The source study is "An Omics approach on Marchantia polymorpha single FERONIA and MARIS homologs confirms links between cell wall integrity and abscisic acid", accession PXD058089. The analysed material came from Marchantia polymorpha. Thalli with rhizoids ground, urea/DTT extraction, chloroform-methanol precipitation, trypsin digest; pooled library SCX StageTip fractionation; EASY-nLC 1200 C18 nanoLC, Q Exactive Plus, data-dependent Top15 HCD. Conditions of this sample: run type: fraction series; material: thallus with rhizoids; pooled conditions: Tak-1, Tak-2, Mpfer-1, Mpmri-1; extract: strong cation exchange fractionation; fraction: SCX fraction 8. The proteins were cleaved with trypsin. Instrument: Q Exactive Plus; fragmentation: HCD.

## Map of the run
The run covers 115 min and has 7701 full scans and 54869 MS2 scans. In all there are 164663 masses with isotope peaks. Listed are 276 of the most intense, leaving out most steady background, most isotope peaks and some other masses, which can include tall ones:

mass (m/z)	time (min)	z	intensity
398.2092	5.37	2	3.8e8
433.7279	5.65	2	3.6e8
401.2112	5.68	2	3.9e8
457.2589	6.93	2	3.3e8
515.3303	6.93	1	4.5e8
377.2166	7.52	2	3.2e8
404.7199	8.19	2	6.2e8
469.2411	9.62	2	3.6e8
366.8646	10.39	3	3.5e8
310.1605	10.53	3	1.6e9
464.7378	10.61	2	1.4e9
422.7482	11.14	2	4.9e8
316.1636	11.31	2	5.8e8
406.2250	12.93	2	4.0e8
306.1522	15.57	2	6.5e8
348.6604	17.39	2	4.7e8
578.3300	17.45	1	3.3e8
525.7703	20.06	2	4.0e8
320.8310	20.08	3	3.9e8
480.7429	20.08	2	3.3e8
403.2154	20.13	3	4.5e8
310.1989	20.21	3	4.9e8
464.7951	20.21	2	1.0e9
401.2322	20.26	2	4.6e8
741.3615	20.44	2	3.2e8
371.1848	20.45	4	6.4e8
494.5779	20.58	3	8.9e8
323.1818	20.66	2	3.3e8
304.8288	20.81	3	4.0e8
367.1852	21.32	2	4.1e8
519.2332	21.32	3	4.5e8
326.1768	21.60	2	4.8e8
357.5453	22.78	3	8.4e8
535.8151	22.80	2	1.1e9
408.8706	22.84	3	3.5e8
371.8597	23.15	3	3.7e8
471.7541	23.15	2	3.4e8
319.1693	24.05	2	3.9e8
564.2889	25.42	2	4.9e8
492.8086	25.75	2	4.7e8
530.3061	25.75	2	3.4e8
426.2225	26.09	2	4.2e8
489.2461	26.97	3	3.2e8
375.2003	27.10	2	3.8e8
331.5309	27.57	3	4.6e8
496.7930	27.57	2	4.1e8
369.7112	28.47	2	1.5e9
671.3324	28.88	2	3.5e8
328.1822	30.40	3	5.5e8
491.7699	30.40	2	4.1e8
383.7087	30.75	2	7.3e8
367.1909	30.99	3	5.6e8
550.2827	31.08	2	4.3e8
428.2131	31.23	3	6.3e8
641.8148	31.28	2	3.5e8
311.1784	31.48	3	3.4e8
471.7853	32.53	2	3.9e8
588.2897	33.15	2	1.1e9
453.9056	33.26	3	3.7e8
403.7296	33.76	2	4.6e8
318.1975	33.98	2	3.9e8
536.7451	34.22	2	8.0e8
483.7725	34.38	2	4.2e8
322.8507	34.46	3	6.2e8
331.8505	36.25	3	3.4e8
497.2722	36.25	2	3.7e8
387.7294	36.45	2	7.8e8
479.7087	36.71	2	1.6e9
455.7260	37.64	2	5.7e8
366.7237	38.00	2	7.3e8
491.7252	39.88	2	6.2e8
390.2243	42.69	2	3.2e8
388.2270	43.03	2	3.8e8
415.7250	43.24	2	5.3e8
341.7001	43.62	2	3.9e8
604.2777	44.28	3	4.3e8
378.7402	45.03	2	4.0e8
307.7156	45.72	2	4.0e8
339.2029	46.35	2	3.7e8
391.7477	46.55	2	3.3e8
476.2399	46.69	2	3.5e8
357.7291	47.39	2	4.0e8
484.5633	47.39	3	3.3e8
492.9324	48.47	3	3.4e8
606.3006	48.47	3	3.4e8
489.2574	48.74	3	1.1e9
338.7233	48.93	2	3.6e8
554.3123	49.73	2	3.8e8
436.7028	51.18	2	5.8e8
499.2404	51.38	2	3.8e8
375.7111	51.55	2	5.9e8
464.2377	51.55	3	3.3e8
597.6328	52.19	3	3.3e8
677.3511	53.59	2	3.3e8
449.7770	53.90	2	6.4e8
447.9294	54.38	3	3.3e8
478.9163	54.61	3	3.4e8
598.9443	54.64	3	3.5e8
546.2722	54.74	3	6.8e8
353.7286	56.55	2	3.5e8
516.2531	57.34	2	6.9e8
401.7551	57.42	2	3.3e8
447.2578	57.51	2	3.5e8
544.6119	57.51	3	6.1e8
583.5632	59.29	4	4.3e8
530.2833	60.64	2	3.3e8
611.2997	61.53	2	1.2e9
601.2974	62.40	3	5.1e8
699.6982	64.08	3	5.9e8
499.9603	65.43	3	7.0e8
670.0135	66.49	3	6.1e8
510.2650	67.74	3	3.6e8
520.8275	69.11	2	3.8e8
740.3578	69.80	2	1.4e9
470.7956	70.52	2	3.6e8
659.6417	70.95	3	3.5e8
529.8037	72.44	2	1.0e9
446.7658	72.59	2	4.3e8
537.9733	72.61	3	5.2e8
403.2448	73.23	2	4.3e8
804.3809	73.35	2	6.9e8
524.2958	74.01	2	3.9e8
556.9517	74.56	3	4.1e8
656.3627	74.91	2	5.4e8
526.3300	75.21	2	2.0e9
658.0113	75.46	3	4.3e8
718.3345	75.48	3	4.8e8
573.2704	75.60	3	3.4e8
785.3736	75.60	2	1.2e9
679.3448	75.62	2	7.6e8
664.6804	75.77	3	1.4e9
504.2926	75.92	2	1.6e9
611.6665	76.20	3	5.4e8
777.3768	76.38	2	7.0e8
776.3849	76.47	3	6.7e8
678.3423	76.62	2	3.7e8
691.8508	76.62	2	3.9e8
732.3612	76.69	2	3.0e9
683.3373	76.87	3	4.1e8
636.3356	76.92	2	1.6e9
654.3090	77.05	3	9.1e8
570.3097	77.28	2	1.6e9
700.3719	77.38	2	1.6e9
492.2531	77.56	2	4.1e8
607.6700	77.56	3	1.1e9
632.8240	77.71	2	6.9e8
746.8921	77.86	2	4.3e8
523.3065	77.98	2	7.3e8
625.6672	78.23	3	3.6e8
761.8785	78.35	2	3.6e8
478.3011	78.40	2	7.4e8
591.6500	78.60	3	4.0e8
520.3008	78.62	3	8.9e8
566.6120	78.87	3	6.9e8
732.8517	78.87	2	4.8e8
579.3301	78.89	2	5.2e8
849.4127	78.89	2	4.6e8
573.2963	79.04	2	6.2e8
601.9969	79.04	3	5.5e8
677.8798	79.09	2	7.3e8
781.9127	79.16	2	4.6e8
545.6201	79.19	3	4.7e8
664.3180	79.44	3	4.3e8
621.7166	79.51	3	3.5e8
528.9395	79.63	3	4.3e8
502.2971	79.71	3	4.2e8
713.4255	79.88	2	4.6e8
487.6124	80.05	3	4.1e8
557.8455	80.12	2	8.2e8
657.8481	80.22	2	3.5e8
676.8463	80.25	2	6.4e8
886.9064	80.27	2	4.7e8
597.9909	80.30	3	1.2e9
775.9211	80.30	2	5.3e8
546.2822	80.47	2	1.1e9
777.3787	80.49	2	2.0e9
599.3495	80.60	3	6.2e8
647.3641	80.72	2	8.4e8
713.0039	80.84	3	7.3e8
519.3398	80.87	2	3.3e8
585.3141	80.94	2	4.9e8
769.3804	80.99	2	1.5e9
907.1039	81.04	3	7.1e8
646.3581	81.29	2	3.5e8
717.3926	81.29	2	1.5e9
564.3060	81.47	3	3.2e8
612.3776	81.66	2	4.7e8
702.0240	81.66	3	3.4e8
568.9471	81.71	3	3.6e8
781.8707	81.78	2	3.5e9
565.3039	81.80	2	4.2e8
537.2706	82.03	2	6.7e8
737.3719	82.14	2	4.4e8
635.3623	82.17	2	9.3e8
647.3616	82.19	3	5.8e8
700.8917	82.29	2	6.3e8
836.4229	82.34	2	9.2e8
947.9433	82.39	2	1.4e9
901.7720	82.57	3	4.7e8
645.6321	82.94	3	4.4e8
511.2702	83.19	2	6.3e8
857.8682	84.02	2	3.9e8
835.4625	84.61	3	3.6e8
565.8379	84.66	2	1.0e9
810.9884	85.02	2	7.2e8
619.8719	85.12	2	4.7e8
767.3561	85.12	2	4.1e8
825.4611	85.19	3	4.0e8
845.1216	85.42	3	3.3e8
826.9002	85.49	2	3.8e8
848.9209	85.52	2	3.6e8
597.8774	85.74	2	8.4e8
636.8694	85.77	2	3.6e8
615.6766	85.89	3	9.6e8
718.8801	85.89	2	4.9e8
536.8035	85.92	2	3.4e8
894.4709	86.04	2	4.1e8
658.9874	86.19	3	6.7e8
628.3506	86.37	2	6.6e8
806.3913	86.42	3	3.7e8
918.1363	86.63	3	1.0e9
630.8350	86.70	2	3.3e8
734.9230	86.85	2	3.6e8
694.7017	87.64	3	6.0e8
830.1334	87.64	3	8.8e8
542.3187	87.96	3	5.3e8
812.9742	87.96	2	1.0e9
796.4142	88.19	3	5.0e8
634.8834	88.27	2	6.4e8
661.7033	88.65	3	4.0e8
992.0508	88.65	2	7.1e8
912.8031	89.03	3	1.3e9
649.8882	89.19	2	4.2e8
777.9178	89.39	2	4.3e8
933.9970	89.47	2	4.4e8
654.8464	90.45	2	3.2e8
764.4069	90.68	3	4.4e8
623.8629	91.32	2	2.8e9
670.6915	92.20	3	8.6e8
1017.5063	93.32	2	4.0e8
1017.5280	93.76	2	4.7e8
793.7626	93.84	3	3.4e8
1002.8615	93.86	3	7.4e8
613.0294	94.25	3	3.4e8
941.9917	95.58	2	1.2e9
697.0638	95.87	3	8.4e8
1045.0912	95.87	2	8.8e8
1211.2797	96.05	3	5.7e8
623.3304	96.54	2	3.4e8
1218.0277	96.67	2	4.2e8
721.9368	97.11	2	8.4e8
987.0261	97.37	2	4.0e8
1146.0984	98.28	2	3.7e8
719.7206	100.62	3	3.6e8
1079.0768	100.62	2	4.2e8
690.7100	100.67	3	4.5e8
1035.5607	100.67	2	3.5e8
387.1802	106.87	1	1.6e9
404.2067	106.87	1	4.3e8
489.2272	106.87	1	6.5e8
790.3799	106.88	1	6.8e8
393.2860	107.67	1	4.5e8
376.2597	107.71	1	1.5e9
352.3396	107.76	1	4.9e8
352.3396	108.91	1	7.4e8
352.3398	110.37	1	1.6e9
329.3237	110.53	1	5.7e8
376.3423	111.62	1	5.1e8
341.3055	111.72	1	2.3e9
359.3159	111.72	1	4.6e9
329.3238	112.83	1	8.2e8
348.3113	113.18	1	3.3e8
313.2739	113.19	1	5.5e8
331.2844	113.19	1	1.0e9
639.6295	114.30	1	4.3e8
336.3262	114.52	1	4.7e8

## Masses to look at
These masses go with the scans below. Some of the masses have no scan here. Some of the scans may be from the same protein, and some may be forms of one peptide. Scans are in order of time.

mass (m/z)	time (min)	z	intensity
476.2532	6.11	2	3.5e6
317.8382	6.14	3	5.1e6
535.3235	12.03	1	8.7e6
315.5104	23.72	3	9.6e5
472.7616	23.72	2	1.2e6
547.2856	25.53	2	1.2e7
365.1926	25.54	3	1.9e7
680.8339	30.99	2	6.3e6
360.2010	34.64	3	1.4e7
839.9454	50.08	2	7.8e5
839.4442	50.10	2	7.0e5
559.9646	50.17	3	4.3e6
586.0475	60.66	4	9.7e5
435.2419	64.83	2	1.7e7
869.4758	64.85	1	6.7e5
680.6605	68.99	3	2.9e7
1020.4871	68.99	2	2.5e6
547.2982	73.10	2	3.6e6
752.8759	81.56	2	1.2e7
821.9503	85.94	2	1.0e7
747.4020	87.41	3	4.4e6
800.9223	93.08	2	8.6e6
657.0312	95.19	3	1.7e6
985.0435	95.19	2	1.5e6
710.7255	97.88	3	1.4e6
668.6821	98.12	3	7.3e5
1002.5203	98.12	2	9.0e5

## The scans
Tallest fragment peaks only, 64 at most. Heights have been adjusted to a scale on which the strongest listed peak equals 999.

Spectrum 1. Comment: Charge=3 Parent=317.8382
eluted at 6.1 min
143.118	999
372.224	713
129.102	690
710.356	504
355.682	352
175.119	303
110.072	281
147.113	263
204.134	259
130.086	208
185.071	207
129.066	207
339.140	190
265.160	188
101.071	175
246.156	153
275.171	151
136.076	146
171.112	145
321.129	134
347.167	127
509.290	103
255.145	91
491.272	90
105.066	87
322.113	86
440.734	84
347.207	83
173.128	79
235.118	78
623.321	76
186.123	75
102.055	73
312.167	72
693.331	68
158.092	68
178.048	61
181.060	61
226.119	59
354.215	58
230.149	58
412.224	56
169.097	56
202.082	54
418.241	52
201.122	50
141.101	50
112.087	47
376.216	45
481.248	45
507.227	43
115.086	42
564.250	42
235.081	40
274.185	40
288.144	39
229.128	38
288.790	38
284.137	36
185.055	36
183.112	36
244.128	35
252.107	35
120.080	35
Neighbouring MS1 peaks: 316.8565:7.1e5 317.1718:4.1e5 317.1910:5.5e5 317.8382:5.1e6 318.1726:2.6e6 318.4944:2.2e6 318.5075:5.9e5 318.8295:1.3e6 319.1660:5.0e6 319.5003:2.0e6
Top candidate: AGISNHPAGK
Conf.: almost certain, 99%
Fragment annotation:
a2: 101.071
imm(H): 110.072
b2: 129.066
y1-18: 129.102
y1-17: 130.086
int PA-28: 141.101
int GI-28: 143.118
y1: 147.113
int PA: 169.097
int GI: 171.112
int IS-28: 173.128
int IS-18: 183.112
y2-18: 186.123
int IS: 201.122
int SN: 202.082
y2: 204.134
int PAG: 226.119
int HP: 235.118
int NH: 252.107
y5(2+): 255.145
y3: 275.171
y6(2+): 312.167
int SNH-18: 321.129
int SNH: 339.140
y7-17(2+): 347.167
y4-18: 354.215
y7(2+): 355.682
y4: 372.224
y8(2+): 412.224
y9(2+): 440.734
y6: 623.321
y7-17: 693.331
y7: 710.356

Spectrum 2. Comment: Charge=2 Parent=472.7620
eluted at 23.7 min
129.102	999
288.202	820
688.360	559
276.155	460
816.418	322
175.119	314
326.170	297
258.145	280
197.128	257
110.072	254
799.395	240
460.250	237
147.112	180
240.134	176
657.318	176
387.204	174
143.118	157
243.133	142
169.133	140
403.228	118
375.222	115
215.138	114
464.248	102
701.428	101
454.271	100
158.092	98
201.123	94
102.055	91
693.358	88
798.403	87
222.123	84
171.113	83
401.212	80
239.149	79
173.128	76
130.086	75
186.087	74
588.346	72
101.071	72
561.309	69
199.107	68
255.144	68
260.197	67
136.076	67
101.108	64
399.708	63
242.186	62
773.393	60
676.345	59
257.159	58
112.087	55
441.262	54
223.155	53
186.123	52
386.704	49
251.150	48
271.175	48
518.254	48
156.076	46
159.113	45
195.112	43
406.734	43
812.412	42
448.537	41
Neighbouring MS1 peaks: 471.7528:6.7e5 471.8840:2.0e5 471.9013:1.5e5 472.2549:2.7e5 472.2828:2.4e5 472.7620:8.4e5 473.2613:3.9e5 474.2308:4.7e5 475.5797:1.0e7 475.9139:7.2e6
Top candidate: KQGLDDLR
Conf.: almost certain, 99%
Fragment annotation:
imm(Q): 101.071
a1: 101.108
imm(R-17): 112.087
y1-17: 158.092
y1: 175.119
b2-18: 239.149
b2-17: 240.134
b2: 257.159
y2-17: 271.175
y2: 288.202
y7-18(2+): 399.708
y3: 403.228
precursor-17(2+): 464.248
y4: 518.254
b6: 657.318
y6: 688.360
y7-18: 798.403
y7-17: 799.395
y7: 816.418

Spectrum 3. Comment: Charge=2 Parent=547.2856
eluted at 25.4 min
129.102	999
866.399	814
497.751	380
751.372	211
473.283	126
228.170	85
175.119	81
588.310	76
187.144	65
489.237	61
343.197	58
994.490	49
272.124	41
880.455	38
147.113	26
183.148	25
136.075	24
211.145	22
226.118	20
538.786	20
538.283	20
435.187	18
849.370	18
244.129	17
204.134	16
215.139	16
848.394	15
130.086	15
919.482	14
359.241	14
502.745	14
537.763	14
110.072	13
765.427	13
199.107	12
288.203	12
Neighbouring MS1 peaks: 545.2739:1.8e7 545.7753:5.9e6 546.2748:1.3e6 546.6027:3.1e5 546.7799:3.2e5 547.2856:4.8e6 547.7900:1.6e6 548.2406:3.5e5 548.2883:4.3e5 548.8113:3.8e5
Top candidate: VKDYDNALR
Conf.: almost certain, 99%
Fragment annotation:
imm(Y): 136.075
y1: 175.119
b2-17: 211.145
b2: 228.170
int KD: 244.129
y2: 288.203
b3: 343.197
y3: 359.241
y4: 473.283
b4-17: 489.237
y8(2+): 497.751
precursor-18(2+): 538.283
precursor-18(2+) iso1: 538.786
y5: 588.310
y6: 751.372
y7-18: 848.394
y7-17: 849.370
y7: 866.399
y8: 994.490

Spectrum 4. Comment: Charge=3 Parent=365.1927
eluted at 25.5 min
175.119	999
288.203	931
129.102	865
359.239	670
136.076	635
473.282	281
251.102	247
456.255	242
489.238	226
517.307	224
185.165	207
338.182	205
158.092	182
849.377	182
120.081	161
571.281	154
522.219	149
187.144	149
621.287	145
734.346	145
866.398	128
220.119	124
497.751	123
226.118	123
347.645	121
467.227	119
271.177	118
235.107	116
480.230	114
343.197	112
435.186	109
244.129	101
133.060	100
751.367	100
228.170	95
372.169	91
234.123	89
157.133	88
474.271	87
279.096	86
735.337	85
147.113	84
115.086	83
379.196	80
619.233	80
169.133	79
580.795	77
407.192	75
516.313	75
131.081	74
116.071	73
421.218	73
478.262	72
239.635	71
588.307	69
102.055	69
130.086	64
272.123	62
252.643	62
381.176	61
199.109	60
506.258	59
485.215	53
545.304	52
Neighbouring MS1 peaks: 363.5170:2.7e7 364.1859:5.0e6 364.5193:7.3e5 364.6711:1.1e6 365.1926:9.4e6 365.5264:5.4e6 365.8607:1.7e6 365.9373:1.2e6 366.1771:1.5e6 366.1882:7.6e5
Same neutral mass as scan 3, in a different charge state and at about the same time. The peaks in common include that scan's y1, y2, y3, y4, y5, y6, y7 and y8(2+).
Top candidate: VKDYDNALR
Conf.: almost certain, 99%
Fragment annotation:
imm(Y): 136.076
y1-17: 158.092
y1: 175.119
b2: 228.170
int KD: 244.129
int DY-28: 251.102
y2-17: 271.177
int DY: 279.096
y2: 288.203
b3: 343.197
y3: 359.239
int KDY: 407.192
y4-17: 456.255
y4: 473.282
a4: 478.262
b4-17: 489.238
y8(2+): 497.751
b4: 506.258
int KDYD: 522.219
y5-17: 571.281
y5: 588.307
b5: 621.287
y6-17: 734.346
b6: 735.337
y6: 751.367
y7-17: 849.377
y7: 866.398

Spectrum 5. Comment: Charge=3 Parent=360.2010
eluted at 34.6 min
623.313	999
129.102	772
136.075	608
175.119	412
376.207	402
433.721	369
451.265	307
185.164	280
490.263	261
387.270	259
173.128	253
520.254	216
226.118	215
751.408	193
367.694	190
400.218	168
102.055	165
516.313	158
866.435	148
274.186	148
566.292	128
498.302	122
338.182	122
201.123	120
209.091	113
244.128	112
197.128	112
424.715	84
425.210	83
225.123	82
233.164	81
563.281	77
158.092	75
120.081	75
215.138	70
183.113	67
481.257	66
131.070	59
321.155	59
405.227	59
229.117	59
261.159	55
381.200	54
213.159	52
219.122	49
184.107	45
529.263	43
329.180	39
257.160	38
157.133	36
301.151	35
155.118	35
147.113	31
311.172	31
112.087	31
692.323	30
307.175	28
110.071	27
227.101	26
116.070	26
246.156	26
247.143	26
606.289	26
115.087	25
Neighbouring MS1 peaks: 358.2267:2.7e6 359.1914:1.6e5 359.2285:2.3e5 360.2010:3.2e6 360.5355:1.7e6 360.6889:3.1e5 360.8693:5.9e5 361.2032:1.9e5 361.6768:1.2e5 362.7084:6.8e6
Top candidate: VLDKGDIYR
Conf.: almost certain, 99%
Fragment annotation:
imm(R-17): 112.087
imm(Y): 136.075
y1-17: 158.092
y1: 175.119
a2: 185.164
int LD-28: 201.123
b2: 213.159
int LD: 229.117
int DK: 244.128
int DKG: 301.151
y2-17: 321.155
y2: 338.182
y6-17(2+): 367.694
y6(2+): 376.207
y7-18(2+): 424.715
y7-17(2+): 425.210
y7(2+): 433.721
y3: 451.265
y8-18(2+): 481.257
y8(2+): 490.263
y4: 566.292
y5-17: 606.289
y5: 623.313
y6: 751.408
y7: 866.435

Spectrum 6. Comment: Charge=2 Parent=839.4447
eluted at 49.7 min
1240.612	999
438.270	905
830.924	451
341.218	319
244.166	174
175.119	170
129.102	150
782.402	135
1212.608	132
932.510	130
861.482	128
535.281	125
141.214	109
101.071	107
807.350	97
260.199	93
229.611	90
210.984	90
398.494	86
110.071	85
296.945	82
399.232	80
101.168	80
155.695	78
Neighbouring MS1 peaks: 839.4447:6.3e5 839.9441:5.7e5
Top candidate: RIEVLEEEAGNPPPK
Conf.: highly likely, 90%
Fragment annotation:
y1-18: 129.102
y2: 244.166
y3: 341.218
b3: 399.232
y4: 438.270
b9(2+): 535.281
precursor-17(2+): 830.924
b11: 1240.612

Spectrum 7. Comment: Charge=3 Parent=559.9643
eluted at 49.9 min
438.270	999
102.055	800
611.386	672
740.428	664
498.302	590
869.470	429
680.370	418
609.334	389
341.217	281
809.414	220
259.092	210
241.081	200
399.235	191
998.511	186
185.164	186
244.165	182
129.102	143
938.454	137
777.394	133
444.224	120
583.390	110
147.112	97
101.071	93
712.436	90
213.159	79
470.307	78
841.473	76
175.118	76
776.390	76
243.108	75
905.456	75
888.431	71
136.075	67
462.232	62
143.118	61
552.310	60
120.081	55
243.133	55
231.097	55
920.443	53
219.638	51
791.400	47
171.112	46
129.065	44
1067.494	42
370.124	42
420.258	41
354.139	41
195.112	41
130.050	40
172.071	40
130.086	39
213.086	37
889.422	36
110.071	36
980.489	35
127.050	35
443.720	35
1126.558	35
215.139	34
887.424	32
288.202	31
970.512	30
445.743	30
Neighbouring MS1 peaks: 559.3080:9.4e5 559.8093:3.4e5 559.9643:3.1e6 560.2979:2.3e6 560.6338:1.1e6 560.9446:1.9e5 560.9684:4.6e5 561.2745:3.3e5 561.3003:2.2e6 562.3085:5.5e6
The same neutral mass as scan 6, at another charge and at about the same time. The peaks in common include that scan's b3, y2, y3 and y4.
Top candidate: RIEVLEEEAGNPPPK
Conf.: almost certain, 99%
Fragment annotation:
int AG-28: 101.071
imm(E): 102.055
int AG: 129.065
y1-18: 129.102
y1-17: 130.086
y1: 147.112
y3(2+): 171.112
int GN: 172.071
int VL-28: 185.164
int PP: 195.112
int VL: 213.159
int IE-28: 215.139
y4(2+): 219.638
int EE-28: 231.097
int EE-18: 241.081
int AGN: 243.108
int IE: 243.133
y2: 244.165
int EE: 259.092
y3: 341.217
b3: 399.235
y4-18: 420.258
y4: 438.270
a4: 470.307
b4: 498.302
y5: 552.310
a5: 583.390
y6: 609.334
b5: 611.386
y7: 680.370
a6: 712.436
b6: 740.428
y8-18: 791.400
y8: 809.414
a7: 841.473
b7: 869.470
y9-18: 920.443
y9: 938.454
a8: 970.512
b8: 998.511
y10: 1067.494

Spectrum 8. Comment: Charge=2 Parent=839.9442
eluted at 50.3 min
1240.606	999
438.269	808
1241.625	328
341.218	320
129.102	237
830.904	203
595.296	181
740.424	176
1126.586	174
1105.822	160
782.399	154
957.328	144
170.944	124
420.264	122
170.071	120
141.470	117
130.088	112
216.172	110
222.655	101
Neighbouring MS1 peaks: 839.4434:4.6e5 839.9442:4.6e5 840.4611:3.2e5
Top candidate: RIEVLEEEAGNPPPK with an M+1 precursor
Conf.: highly likely, 90%
Fragment annotation:
y1-18: 129.102
y1-17: 130.088
y3: 341.218
y4: 438.269
b6: 740.424
b10: 1126.586
b11: 1240.606

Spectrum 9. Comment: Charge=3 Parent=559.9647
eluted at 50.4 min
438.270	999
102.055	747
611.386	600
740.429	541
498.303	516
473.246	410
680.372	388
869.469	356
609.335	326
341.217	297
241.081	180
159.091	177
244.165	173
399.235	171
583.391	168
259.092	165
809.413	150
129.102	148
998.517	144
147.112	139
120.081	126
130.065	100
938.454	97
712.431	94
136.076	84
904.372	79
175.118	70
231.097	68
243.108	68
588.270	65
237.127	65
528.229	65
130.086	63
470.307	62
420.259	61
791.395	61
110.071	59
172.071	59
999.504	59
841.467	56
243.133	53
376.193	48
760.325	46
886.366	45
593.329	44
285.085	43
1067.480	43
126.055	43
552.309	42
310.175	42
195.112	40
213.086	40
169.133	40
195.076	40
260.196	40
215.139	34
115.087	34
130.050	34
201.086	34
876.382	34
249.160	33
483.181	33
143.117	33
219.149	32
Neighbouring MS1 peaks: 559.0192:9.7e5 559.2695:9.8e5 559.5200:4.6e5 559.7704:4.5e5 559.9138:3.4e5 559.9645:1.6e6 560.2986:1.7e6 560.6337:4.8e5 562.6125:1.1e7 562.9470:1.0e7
Same precursor as scan 7. Recurring here: scan 7's y2, y3, y4, y5, y6, y7, y8 and y9.
Top candidate: RIEVLEEEAGNPPPK
Conf.: almost certain, 99%
Fragment annotation:
imm(E): 102.055
y1-18: 129.102
y1-17: 130.086
y1: 147.112
int GN: 172.071
int PP: 195.112
int EA: 201.086
int IE-28: 215.139
int EE-28: 231.097
int EE-18: 241.081
int AGN: 243.108
int IE: 243.133
y2: 244.165
int EE: 259.092
y3: 341.217
b3: 399.235
y4-18: 420.259
y4: 438.270
a4: 470.307
b4: 498.303
y5: 552.309
a5: 583.391
y6: 609.335
b5: 611.386
y7: 680.372
a6: 712.431
b6: 740.429
y8: 809.413
b7: 869.469
y9: 938.454
b8: 998.517

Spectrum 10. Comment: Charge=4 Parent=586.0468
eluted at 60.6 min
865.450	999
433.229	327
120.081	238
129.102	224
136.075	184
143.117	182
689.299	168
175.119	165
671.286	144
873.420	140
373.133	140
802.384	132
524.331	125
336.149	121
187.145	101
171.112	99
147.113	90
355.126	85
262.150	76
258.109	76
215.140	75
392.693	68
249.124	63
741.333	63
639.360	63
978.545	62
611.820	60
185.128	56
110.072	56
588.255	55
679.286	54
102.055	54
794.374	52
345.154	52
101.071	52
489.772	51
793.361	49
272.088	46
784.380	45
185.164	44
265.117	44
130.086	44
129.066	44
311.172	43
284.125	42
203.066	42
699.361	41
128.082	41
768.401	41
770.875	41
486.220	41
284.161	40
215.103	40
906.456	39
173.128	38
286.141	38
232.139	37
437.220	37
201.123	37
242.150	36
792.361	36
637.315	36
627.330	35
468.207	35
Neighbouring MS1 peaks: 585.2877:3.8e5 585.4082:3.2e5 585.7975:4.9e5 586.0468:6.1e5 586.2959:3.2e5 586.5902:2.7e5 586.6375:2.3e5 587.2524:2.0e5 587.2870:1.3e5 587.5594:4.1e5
Top candidate: KNC[Carbamidomethyl]NATIAVDSSTIPEDHIVR with an M+1 precursor
Conf.: almost certain, 99%
Fragment annotation:
imm(E): 102.055
imm(H): 110.072
int AV-28: 143.117
int AV: 171.112
y1: 175.119
int IA: 185.128
int TI-28: 187.145
int DS: 203.066
int VD: 215.103
int TI: 215.140
int AVD: 286.141
y5-18(2+): 311.172
b6-18(2+): 336.149
b6(2+): 345.154
b7-18(2+): 392.693
y7(2+): 433.229
b8(2+): 437.220
y8(2+): 489.772
y4: 524.331
b5: 588.255
y11(2+): 627.330
y5: 639.360
b6-18: 671.286
b6: 689.299
y6: 768.401
b7-18: 784.380
b7: 802.384
y7: 865.450
b8: 873.420
y8: 978.545

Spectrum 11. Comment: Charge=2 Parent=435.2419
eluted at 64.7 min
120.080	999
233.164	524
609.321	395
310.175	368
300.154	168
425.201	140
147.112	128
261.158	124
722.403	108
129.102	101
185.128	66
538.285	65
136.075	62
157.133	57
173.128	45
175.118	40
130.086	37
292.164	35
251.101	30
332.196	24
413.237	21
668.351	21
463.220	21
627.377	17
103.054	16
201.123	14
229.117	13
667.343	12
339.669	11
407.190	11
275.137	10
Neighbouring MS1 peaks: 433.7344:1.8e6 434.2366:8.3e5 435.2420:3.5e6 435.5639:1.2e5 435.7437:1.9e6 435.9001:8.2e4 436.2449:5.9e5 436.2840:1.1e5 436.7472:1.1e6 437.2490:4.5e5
Top candidate: FLAIDYK
Conf.: almost certain, 99%
Fragment annotation:
imm(F): 120.080
y1-18: 129.102
y1-17: 130.086
imm(Y): 136.075
y1: 147.112
int LA-28: 157.133
int LA: 185.128
int ID-28: 201.123
int ID: 229.117
a2: 233.164
b2: 261.158
y2-18: 292.164
int AID: 300.154
y2: 310.175
b3: 332.196
y3-18: 407.190
int LAID: 413.237
y3: 425.201
int AIDY: 463.220
y4: 538.285
y5: 609.321
y6: 722.403

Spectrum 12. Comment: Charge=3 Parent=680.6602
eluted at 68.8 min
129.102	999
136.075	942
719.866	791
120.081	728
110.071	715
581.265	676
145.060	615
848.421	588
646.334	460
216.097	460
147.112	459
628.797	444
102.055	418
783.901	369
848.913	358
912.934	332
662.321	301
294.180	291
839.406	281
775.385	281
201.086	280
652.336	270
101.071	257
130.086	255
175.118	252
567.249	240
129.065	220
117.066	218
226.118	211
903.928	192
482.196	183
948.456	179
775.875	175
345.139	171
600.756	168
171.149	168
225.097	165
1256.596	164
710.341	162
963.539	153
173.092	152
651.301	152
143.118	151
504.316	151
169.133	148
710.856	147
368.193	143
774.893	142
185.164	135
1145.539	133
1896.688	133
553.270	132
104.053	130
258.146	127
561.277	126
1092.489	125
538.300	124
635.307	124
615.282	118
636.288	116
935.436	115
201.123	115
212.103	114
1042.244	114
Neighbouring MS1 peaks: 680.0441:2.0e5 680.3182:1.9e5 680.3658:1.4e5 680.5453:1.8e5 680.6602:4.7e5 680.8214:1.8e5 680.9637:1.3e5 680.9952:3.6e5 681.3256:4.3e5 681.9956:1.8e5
Top candidate: SGAEEQFSEATNREPLFK
Conf.: almost certain, 99%
Fragment annotation:
imm(Q): 101.071
imm(E): 102.055
a2: 117.066
imm(F): 120.081
int GA: 129.065
y1-18: 129.102
y1-17: 130.086
b2: 145.060
y1: 147.112
int AT: 173.092
int AE: 201.086
b3: 216.097
y2: 294.180
b4: 345.139
y4: 504.316
y9(2+): 538.300
y11(2+): 646.334
y12-18(2+): 710.856
y12(2+): 719.866
y13-18(2+): 774.893
y13-17(2+): 775.385
y13(2+): 783.901
y14-18(2+): 839.406
y14(2+): 848.421
y15-18(2+): 903.928
y15(2+): 912.934
y16(2+): 948.456

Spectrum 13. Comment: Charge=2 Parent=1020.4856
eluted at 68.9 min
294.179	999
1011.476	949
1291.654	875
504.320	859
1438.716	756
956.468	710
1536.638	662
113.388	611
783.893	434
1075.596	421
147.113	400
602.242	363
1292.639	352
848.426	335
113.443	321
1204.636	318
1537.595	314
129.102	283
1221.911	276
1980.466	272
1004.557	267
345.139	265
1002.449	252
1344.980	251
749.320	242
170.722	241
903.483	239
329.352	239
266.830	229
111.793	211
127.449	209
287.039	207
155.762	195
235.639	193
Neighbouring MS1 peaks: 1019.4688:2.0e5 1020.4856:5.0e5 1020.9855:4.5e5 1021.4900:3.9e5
Same neutral mass as scan 12, at another charge and at about the same time. The peaks in common include scan 12's b4, y1, y2, y4, y13(2+) and y14(2+).
Top candidate: SGAEEQFSEATNREPLFK
Conf.: almost certain, 99%
Fragment annotation:
y1-18: 129.102
y1: 147.113
y2: 294.179
b4: 345.139
y4: 504.320
b6: 602.242
b7: 749.320
y13(2+): 783.893
y14(2+): 848.426
y8: 1004.557
precursor-18(2+): 1011.476
y9: 1075.596
y10: 1204.636
y11: 1291.654
y12: 1438.716
b14: 1536.638

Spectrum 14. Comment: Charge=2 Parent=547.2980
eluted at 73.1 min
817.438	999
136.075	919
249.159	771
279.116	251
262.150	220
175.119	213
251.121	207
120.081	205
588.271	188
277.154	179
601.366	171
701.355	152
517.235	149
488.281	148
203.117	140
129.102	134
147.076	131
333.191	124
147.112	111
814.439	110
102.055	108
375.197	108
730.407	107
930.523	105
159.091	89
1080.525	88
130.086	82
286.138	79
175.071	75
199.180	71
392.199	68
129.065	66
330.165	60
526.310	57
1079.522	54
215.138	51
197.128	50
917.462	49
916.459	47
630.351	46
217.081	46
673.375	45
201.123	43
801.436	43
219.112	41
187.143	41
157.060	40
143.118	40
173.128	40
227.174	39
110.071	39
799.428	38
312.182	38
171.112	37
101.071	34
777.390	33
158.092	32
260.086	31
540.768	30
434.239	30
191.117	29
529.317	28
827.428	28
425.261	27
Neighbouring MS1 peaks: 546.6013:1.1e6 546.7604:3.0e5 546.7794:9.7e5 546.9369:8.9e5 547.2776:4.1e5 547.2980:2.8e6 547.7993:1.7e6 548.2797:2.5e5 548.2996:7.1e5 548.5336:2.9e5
Top candidate: YLSELLAER
Conf.: almost certain, 99%
Fragment annotation:
imm(E): 102.055
imm(Y): 136.075
y1-17: 158.092
int LS-28: 173.128
y1: 175.119
int LL-28: 199.180
int LS: 201.123
int SE: 217.081
int LL: 227.174
a2: 249.159
b2: 277.154
int LSE: 330.165
y3: 375.197
y4: 488.281
y5: 601.366
y6: 730.407
y7-18: 799.428
y7: 817.438
y8: 930.523

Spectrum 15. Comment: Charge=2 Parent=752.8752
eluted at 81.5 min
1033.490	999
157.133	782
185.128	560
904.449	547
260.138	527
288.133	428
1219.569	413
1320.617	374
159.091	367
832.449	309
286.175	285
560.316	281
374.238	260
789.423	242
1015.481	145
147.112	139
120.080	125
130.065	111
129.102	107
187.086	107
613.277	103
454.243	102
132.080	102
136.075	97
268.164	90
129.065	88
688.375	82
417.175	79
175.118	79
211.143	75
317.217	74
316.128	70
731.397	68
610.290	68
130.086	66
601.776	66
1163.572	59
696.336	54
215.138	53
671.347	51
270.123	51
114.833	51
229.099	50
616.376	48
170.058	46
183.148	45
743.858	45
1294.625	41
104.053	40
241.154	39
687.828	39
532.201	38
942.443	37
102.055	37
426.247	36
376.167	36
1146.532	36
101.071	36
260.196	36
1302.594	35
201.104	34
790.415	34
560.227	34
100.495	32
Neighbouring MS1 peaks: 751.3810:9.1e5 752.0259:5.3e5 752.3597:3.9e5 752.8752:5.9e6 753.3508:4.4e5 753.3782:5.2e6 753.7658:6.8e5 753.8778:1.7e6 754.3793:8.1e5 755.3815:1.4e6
Top candidate: AITWEDTQWGGLK
Conf.: almost certain, 99%
Fragment annotation:
imm(Q): 101.071
imm(E): 102.055
y1-18: 129.102
y1-17: 130.086
y1: 147.112
a2: 157.133
imm(W): 159.091
b2: 185.128
int IT: 215.138
int TW-28: 260.138
y2: 260.196
b3-18: 268.164
int TW-18: 270.123
b3: 286.175
int TW: 288.133
int WE: 316.128
y3: 317.217
y4: 374.238
int TWE: 417.175
b4-18: 454.243
int TWED: 532.201
y5: 560.316
y10-17(2+): 601.776
y10(2+): 610.290
y6-17: 671.347
y6: 688.375
y7: 789.423
y8: 904.449
y9-18: 1015.481
y9: 1033.490
y10: 1219.569
y11: 1320.617

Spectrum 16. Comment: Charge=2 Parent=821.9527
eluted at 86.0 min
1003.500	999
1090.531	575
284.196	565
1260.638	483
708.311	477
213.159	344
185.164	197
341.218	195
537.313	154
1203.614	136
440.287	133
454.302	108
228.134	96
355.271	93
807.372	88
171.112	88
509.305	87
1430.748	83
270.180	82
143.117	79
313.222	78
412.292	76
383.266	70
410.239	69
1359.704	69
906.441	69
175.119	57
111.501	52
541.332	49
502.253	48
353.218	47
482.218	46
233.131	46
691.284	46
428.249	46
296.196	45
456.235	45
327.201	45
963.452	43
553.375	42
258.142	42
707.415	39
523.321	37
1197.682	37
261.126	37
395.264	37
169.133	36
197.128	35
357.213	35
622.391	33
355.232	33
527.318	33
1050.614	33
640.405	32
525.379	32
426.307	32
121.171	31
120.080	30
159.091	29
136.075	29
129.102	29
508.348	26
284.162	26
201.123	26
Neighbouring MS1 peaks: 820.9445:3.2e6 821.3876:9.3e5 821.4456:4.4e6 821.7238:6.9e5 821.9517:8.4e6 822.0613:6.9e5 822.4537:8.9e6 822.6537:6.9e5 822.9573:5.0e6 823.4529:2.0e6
Top candidate: IVAVGLSPVVPEFC[Carbamidomethyl]R
Conf.: almost certain, 99%
Fragment annotation:
imm(F): 120.080
int VA-28: 143.117
int PV-28: 169.133
int VA: 171.112
y1: 175.119
a2: 185.164
int PV: 197.128
int LS: 201.123
b2: 213.159
int AVG: 228.134
int GLS: 258.142
int VAV: 270.180
int SPV: 284.162
b3: 284.196
int PVV: 296.196
int VAVG: 327.201
int AVGL: 341.218
a4: 355.271
int VGLS: 357.213
b4: 383.266
a5: 412.292
b5: 440.287
y3: 482.218
y8(2+): 502.253
b6: 553.375
b7-18: 622.391
b7: 640.405
y5-17: 691.284
y5: 708.311
y6: 807.372
y7: 906.441
y8: 1003.500
y9: 1090.531
y10: 1203.614
y11: 1260.638
y12: 1359.704
y13: 1430.748

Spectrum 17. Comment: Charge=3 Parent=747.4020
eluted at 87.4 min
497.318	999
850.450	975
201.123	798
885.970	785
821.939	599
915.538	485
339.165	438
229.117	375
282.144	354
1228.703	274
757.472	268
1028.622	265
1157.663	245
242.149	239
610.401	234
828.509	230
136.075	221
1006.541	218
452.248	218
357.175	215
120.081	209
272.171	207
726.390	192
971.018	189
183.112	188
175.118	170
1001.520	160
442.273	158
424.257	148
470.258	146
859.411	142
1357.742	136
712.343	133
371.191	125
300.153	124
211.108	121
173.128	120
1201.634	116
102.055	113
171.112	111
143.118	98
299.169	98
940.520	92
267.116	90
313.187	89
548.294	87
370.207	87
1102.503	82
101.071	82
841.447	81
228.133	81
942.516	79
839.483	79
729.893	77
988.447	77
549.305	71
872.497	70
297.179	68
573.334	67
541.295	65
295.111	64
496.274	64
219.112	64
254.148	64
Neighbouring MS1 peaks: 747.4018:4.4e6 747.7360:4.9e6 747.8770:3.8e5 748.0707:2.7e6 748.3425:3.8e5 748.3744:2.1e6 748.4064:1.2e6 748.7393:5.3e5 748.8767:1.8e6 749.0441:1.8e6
Top candidate: EVAGLAGPSTEAELSAFIPKPR
Conf.: almost certain, 99%
Fragment annotation:
a1: 102.055
imm(F): 120.081
int VA-28: 143.118
int VA: 171.112
y1: 175.118
a2: 201.123
b2-18: 211.108
int AF: 219.112
int VAG: 228.133
b2: 229.117
int AGL: 242.149
y2: 272.171
b3-18: 282.144
int GLAG: 299.169
b3: 300.153
int AGLA: 313.187
b4-18: 339.165
b4: 357.175
b5-18: 452.248
b5: 470.258
y4: 497.318
b6: 541.295
y5: 610.401
y13(2+): 729.893
y6: 757.472
y15(2+): 821.939
y7: 828.509
y16-18(2+): 841.447
y16(2+): 850.450
y17(2+): 885.970
y8: 915.538
y18(2+): 942.516
y19(2+): 971.018
y20(2+): 1006.541
y9: 1028.622
y10: 1157.663
y11: 1228.703
y12: 1357.742

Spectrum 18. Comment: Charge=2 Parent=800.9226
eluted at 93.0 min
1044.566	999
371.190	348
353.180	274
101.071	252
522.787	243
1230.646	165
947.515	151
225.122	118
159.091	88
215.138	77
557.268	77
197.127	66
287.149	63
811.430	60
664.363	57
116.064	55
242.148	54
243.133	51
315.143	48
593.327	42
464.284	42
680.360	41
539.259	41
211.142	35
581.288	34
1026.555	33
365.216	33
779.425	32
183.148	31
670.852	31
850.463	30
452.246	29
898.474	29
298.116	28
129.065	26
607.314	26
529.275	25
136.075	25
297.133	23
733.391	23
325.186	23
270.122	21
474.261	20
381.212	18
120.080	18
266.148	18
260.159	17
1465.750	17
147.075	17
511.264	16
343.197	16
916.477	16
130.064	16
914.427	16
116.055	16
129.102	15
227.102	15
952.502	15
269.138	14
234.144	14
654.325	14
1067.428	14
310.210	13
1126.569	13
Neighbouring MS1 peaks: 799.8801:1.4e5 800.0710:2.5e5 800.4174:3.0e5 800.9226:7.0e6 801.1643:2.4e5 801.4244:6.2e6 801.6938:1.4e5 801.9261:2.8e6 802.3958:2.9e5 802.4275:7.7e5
Top candidate: ELQWPPAVVEAFSK
Conf.: almost certain, 99%
Fragment annotation:
imm(Q): 101.071
imm(F): 120.080
y1-18: 129.102
imm(W): 159.091
a2: 215.138
b2-18: 225.122
y2: 234.144
int LQ: 242.148
b2: 243.133
int PPA: 266.148
int QW-28: 287.149
int QW: 315.143
a3: 343.197
b3-18: 353.180
int PPAV: 365.216
b3: 371.190
y3: 381.212
y4: 452.246
int PPAVV: 464.284
y9(2+): 474.261
y10(2+): 522.787
a4: 529.275
b4-18: 539.259
b4: 557.268
y5: 581.288
int PPAVVE: 593.327
y11-17(2+): 607.314
b5: 654.325
y12-18(2+): 670.852
y6: 680.360
y7: 779.425
y8: 850.463
y9: 947.515
y10-18: 1026.555
y10: 1044.566
y11: 1230.646

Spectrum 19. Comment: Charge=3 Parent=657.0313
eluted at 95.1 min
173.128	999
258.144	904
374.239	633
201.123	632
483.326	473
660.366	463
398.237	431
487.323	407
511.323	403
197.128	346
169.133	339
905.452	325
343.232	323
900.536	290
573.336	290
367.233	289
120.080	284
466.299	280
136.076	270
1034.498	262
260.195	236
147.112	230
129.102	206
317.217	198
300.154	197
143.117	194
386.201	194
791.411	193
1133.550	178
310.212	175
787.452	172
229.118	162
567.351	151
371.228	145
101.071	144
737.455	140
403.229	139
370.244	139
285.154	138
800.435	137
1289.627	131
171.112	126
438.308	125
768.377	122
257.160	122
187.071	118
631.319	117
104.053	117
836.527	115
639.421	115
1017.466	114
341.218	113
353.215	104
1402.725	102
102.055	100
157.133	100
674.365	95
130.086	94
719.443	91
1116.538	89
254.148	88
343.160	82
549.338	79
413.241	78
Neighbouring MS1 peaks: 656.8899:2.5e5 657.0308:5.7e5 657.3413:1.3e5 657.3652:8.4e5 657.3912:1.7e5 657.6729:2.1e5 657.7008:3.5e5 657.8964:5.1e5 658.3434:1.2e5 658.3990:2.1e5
Top candidate: TVGIPVLGVVENMSGLQQK
Conf.: almost certain, 99%
Fragment annotation:
imm(Q): 101.071
imm(E): 102.055
imm(M): 104.053
y1-18: 129.102
y1-17: 130.086
int GI-28: 143.117
y1: 147.112
int PV-28: 169.133
int GI: 171.112
a2: 173.128
int PV: 197.128
b2: 201.123
int VE: 229.118
y2-18: 257.160
b3: 258.144
int IPV: 310.212
int VEN: 343.160
a4: 343.232
b4-18: 353.215
int VGIP: 367.233
b4: 371.228
y3-17: 386.201
y3: 403.229
int PVLGV: 466.299
b6-18: 549.338
b6: 567.351
y5: 573.336
y6: 660.366
b8-18: 719.443
b8: 737.455
y7: 791.411
b9: 836.527
y8: 905.452
y9-17: 1017.466
y9: 1034.498
y10-17: 1116.538
y10: 1133.550
y12: 1289.627
y13: 1402.725

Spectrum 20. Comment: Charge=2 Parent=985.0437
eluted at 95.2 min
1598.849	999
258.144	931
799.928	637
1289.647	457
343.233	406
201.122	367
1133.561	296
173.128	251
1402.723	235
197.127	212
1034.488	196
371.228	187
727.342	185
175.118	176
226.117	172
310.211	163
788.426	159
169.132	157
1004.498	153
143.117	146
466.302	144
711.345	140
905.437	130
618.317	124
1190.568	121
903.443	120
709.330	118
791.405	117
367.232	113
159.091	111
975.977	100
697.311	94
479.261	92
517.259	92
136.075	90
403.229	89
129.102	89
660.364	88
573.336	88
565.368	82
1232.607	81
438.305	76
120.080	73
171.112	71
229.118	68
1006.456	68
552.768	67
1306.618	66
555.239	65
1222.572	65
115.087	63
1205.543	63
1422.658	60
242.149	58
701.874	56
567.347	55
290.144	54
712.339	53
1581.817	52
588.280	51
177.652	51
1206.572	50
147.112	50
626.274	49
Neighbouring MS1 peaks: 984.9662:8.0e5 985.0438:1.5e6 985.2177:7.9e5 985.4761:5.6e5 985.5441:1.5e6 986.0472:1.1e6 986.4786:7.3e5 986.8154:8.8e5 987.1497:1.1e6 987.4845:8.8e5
The same neutral mass as scan 19, in a different charge state and at about the same time. The peaks in common include that scan's y3, y5, y6, y7, y9, y10, y12 and y13.
Top candidate: TVGIPVLGVVENMSGLQQK
Conf.: almost certain, 99%
Fragment annotation:
y1-18: 129.102
int GI-28: 143.117
y1: 147.112
int PV-28: 169.132
int GI: 171.112
a2: 173.128
int PV: 197.127
b2: 201.122
int VE: 229.118
int LQ: 242.149
b3: 258.144
int IPV: 310.211
a4: 343.233
int VGIP: 367.232
b4: 371.228
y3: 403.229
int PVLGV: 466.302
int PVLGVV: 565.368
b6: 567.347
y5: 573.336
y6: 660.364
y13(2+): 701.874
y7: 791.405
y15(2+): 799.928
y9: 1034.488
y10: 1133.561
y12: 1289.647
y13: 1402.723
y15-17: 1581.817
y15: 1598.849

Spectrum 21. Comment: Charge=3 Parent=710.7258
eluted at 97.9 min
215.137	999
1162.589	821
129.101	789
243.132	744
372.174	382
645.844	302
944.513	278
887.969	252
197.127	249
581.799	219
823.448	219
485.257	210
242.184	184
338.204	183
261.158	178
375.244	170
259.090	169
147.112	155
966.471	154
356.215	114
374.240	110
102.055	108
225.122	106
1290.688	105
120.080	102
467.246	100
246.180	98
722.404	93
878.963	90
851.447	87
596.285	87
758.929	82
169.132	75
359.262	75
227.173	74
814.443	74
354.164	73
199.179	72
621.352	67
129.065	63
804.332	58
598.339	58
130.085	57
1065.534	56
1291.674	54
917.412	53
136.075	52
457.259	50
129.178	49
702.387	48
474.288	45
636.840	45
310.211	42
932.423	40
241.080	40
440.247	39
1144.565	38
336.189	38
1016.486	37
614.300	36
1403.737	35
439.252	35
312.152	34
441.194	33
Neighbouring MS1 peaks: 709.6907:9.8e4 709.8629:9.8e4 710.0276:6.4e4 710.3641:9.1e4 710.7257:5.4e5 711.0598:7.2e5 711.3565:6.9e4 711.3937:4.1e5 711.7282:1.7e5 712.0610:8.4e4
Top candidate: EILEELLKPVDETFDLVK
Conf.: almost certain, 99%
Fragment annotation:
a1: 102.055
imm(F): 120.080
y1-18: 129.101
y1-17: 130.085
y1: 147.112
int PV-28: 169.132
int PV: 197.127
int IL-28: 199.179
a2: 215.137
b2-18: 225.122
int IL: 227.173
int EE-18: 241.080
int LK: 242.184
b2: 243.132
y2: 246.180
int EE: 259.090
int PVD: 312.152
b3-18: 338.204
int LEE-18: 354.164
b3: 356.215
y3: 359.262
int LEE: 372.174
int KPVD: 440.247
int PVDE: 441.194
y4-17: 457.259
b4-18: 467.246
y4: 474.288
b4: 485.257
y10(2+): 581.799
b5-18: 596.285
b5: 614.300
y5: 621.352
y11-18(2+): 636.840
y11(2+): 645.844
y12(2+): 702.387
y6: 722.404
y13(2+): 758.929
y14-18(2+): 814.443
y14(2+): 823.448
y7: 851.447
y15-18(2+): 878.963
y15(2+): 887.969
y16(2+): 944.513
y8: 966.471
y9: 1065.534
y10: 1162.589
y11: 1290.688

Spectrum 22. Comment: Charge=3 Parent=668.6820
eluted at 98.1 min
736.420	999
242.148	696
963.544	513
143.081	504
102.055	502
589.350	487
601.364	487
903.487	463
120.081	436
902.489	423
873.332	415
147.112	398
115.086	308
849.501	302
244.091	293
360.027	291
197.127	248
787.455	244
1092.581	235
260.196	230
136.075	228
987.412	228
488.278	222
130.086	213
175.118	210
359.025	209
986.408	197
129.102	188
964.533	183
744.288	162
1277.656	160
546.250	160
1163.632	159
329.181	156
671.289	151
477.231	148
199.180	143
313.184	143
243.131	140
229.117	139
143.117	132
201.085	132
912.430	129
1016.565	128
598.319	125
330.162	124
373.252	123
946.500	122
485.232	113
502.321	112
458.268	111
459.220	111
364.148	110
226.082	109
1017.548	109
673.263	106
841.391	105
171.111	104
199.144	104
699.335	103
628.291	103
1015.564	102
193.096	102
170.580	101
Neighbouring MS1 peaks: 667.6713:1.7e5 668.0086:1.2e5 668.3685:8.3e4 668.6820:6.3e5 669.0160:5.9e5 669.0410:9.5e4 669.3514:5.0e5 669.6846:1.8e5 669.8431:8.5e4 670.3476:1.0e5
Top candidate: AAVAGDLENAENLFSELIK
Conf.: almost certain, 99%
Fragment annotation:
imm(E): 102.055
a2: 115.086
imm(F): 120.081
y1-18: 129.102
y1-17: 130.086
b2: 143.081
int AV-28: 143.117
y1: 147.112
int AV: 171.111
int AE: 201.085
int EN-18: 226.082
int DL: 229.117
b3: 242.148
int LE: 243.131
int EN: 244.091
y2: 260.196
b4: 313.184
int SEL: 330.162
int FSE: 364.148
int LFSE: 477.231
b6: 485.232
y4: 502.321
y5: 589.350
b7: 598.319
y6: 736.420
b9: 841.391
y7: 849.501
b10: 912.430
y8: 963.544
y9: 1092.581
y10: 1163.632
y11: 1277.656

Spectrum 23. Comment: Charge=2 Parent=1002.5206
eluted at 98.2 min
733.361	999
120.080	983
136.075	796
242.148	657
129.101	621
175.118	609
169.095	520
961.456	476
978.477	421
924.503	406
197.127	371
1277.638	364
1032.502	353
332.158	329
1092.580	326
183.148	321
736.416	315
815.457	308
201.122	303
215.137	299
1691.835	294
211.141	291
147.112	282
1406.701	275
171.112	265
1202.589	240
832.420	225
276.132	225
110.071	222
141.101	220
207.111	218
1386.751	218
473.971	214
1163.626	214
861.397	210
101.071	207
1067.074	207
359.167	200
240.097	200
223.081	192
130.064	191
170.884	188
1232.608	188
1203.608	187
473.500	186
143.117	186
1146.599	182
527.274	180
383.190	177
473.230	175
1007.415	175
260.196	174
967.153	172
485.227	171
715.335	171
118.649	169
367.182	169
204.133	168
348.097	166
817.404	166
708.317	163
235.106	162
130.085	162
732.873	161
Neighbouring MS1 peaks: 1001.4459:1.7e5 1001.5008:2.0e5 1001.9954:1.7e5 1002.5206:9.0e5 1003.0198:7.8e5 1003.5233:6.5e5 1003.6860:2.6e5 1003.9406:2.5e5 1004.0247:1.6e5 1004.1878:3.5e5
The same neutral mass as scan 22, at another charge and at about the same time. Shared peaks include scan 22's b3, b6, y1, y2, y6, y9 and y10.
Top candidate: AAVAGDLENAENLFSELIK
Conf.: almost certain, 99%
Fragment annotation:
imm(F): 120.080
y1-18: 129.101
y1-17: 130.085
y1: 147.112
b3: 242.148
y2: 260.196
b6: 485.227
y6: 736.416
y9: 1092.580
y10-17: 1146.599
y10: 1163.626
y12: 1406.701
y15: 1691.835

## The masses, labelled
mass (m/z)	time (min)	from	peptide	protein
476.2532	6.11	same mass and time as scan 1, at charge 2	AGISNHPAGK	Glabrous enhancer-binding protein-like DBD domain-containing protein (A0A176WC51)
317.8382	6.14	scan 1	AGISNHPAGK	Glabrous enhancer-binding protein-like DBD domain-containing protein (A0A176WC51)
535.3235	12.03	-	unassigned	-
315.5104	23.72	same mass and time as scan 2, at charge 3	KQGLDDLR	Glabrous enhancer-binding protein-like DBD domain-containing protein (A0A176WC51)
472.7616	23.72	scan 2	KQGLDDLR	Glabrous enhancer-binding protein-like DBD domain-containing protein (A0A176WC51)
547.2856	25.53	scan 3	VKDYDNALR	Uncharacterized protein (A0A176VTV2)
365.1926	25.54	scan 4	VKDYDNALR	Uncharacterized protein (A0A176VTV2)
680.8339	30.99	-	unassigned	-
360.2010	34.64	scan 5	VLDKGDIYR	methionine--tRNA ligase (A0A176W0G5)
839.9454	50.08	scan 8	RIEVLEEEAGNPPPK with an M+1 precursor	methionine--tRNA ligase (A0A176W0G5)
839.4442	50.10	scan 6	RIEVLEEEAGNPPPK	methionine--tRNA ligase (A0A176W0G5)
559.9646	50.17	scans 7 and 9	RIEVLEEEAGNPPPK	methionine--tRNA ligase (A0A176W0G5)
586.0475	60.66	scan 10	KNC[Carbamidomethyl]NATIAVDSSTIPEDHIVR with an M+1 precursor	methionine--tRNA ligase (A0A176W0G5)
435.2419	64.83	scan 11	FLAIDYK	Uncharacterized protein (A0A176VTV2)
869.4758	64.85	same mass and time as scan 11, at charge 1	FLAIDYK	Uncharacterized protein (A0A176VTV2)
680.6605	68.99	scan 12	SGAEEQFSEATNREPLFK	Uncharacterized protein (A0A176VTV2)
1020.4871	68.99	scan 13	SGAEEQFSEATNREPLFK	Uncharacterized protein (A0A176VTV2)
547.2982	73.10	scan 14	YLSELLAER	K Homology domain-containing protein (A0AAF6B6X2)
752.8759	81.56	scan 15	AITWEDTQWGGLK	methionine--tRNA ligase (A0A176W0G5)
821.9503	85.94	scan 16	IVAVGLSPVVPEFC[Carbamidomethyl]R	methionine--tRNA ligase (A0A176W0G5)
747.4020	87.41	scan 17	EVAGLAGPSTEAELSAFIPKPR	Glabrous enhancer-binding protein-like DBD domain-containing protein (A0A176WC51)
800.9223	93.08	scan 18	ELQWPPAVVEAFSK	Uncharacterized protein (A0A176VTV2)
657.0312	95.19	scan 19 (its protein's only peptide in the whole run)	TVGIPVLGVVENMSGLQQK	NBP35 (rests on one peptide)
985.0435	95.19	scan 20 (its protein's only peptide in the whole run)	TVGIPVLGVVENMSGLQQK	NBP35 (rests on one peptide)
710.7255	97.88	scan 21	EILEELLKPVDETFDLVK	K Homology domain-containing protein (A0AAF6B6X2)
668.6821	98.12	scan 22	AAVAGDLENAENLFSELIK	Uncharacterized protein (A0A176VTV2)
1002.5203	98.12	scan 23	AAVAGDLENAENLFSELIK	Uncharacterized protein (A0A176VTV2)

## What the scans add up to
- Scans 1, 2 and 17: 3 peptides of Glabrous enhancer-binding protein-like DBD domain-containing protein (AXG93_509s1490, A0A176WC51). These scans cover residues 147-156, 428-449 and 527-534 of its 623 residues.
- Scans 3, 4, 11, 12, 13, 18, 22 and 23: 5 peptides of Uncharacterized protein (AXG93_3083s1080, A0A176VTV2). These scans cover residues 183-201, 288-296, 360-377 and 385-405 of its 405 residues.
- Scans 5, 6, 7, 8, 9, 10, 15 and 16: 5 peptides of methionine--tRNA ligase (AXG93_4022s1150, A0A176W0G5). These scans cover residues 253-261, 511-531, 600-614, 629-641 and 655-669 of its 692 residues.
- Scans 14 and 21: 2 peptides of K Homology domain-containing protein (Mp_4g06200, A0AAF6B6X2). These scans cover residues 33-41 and 240-257 of its 298 residues.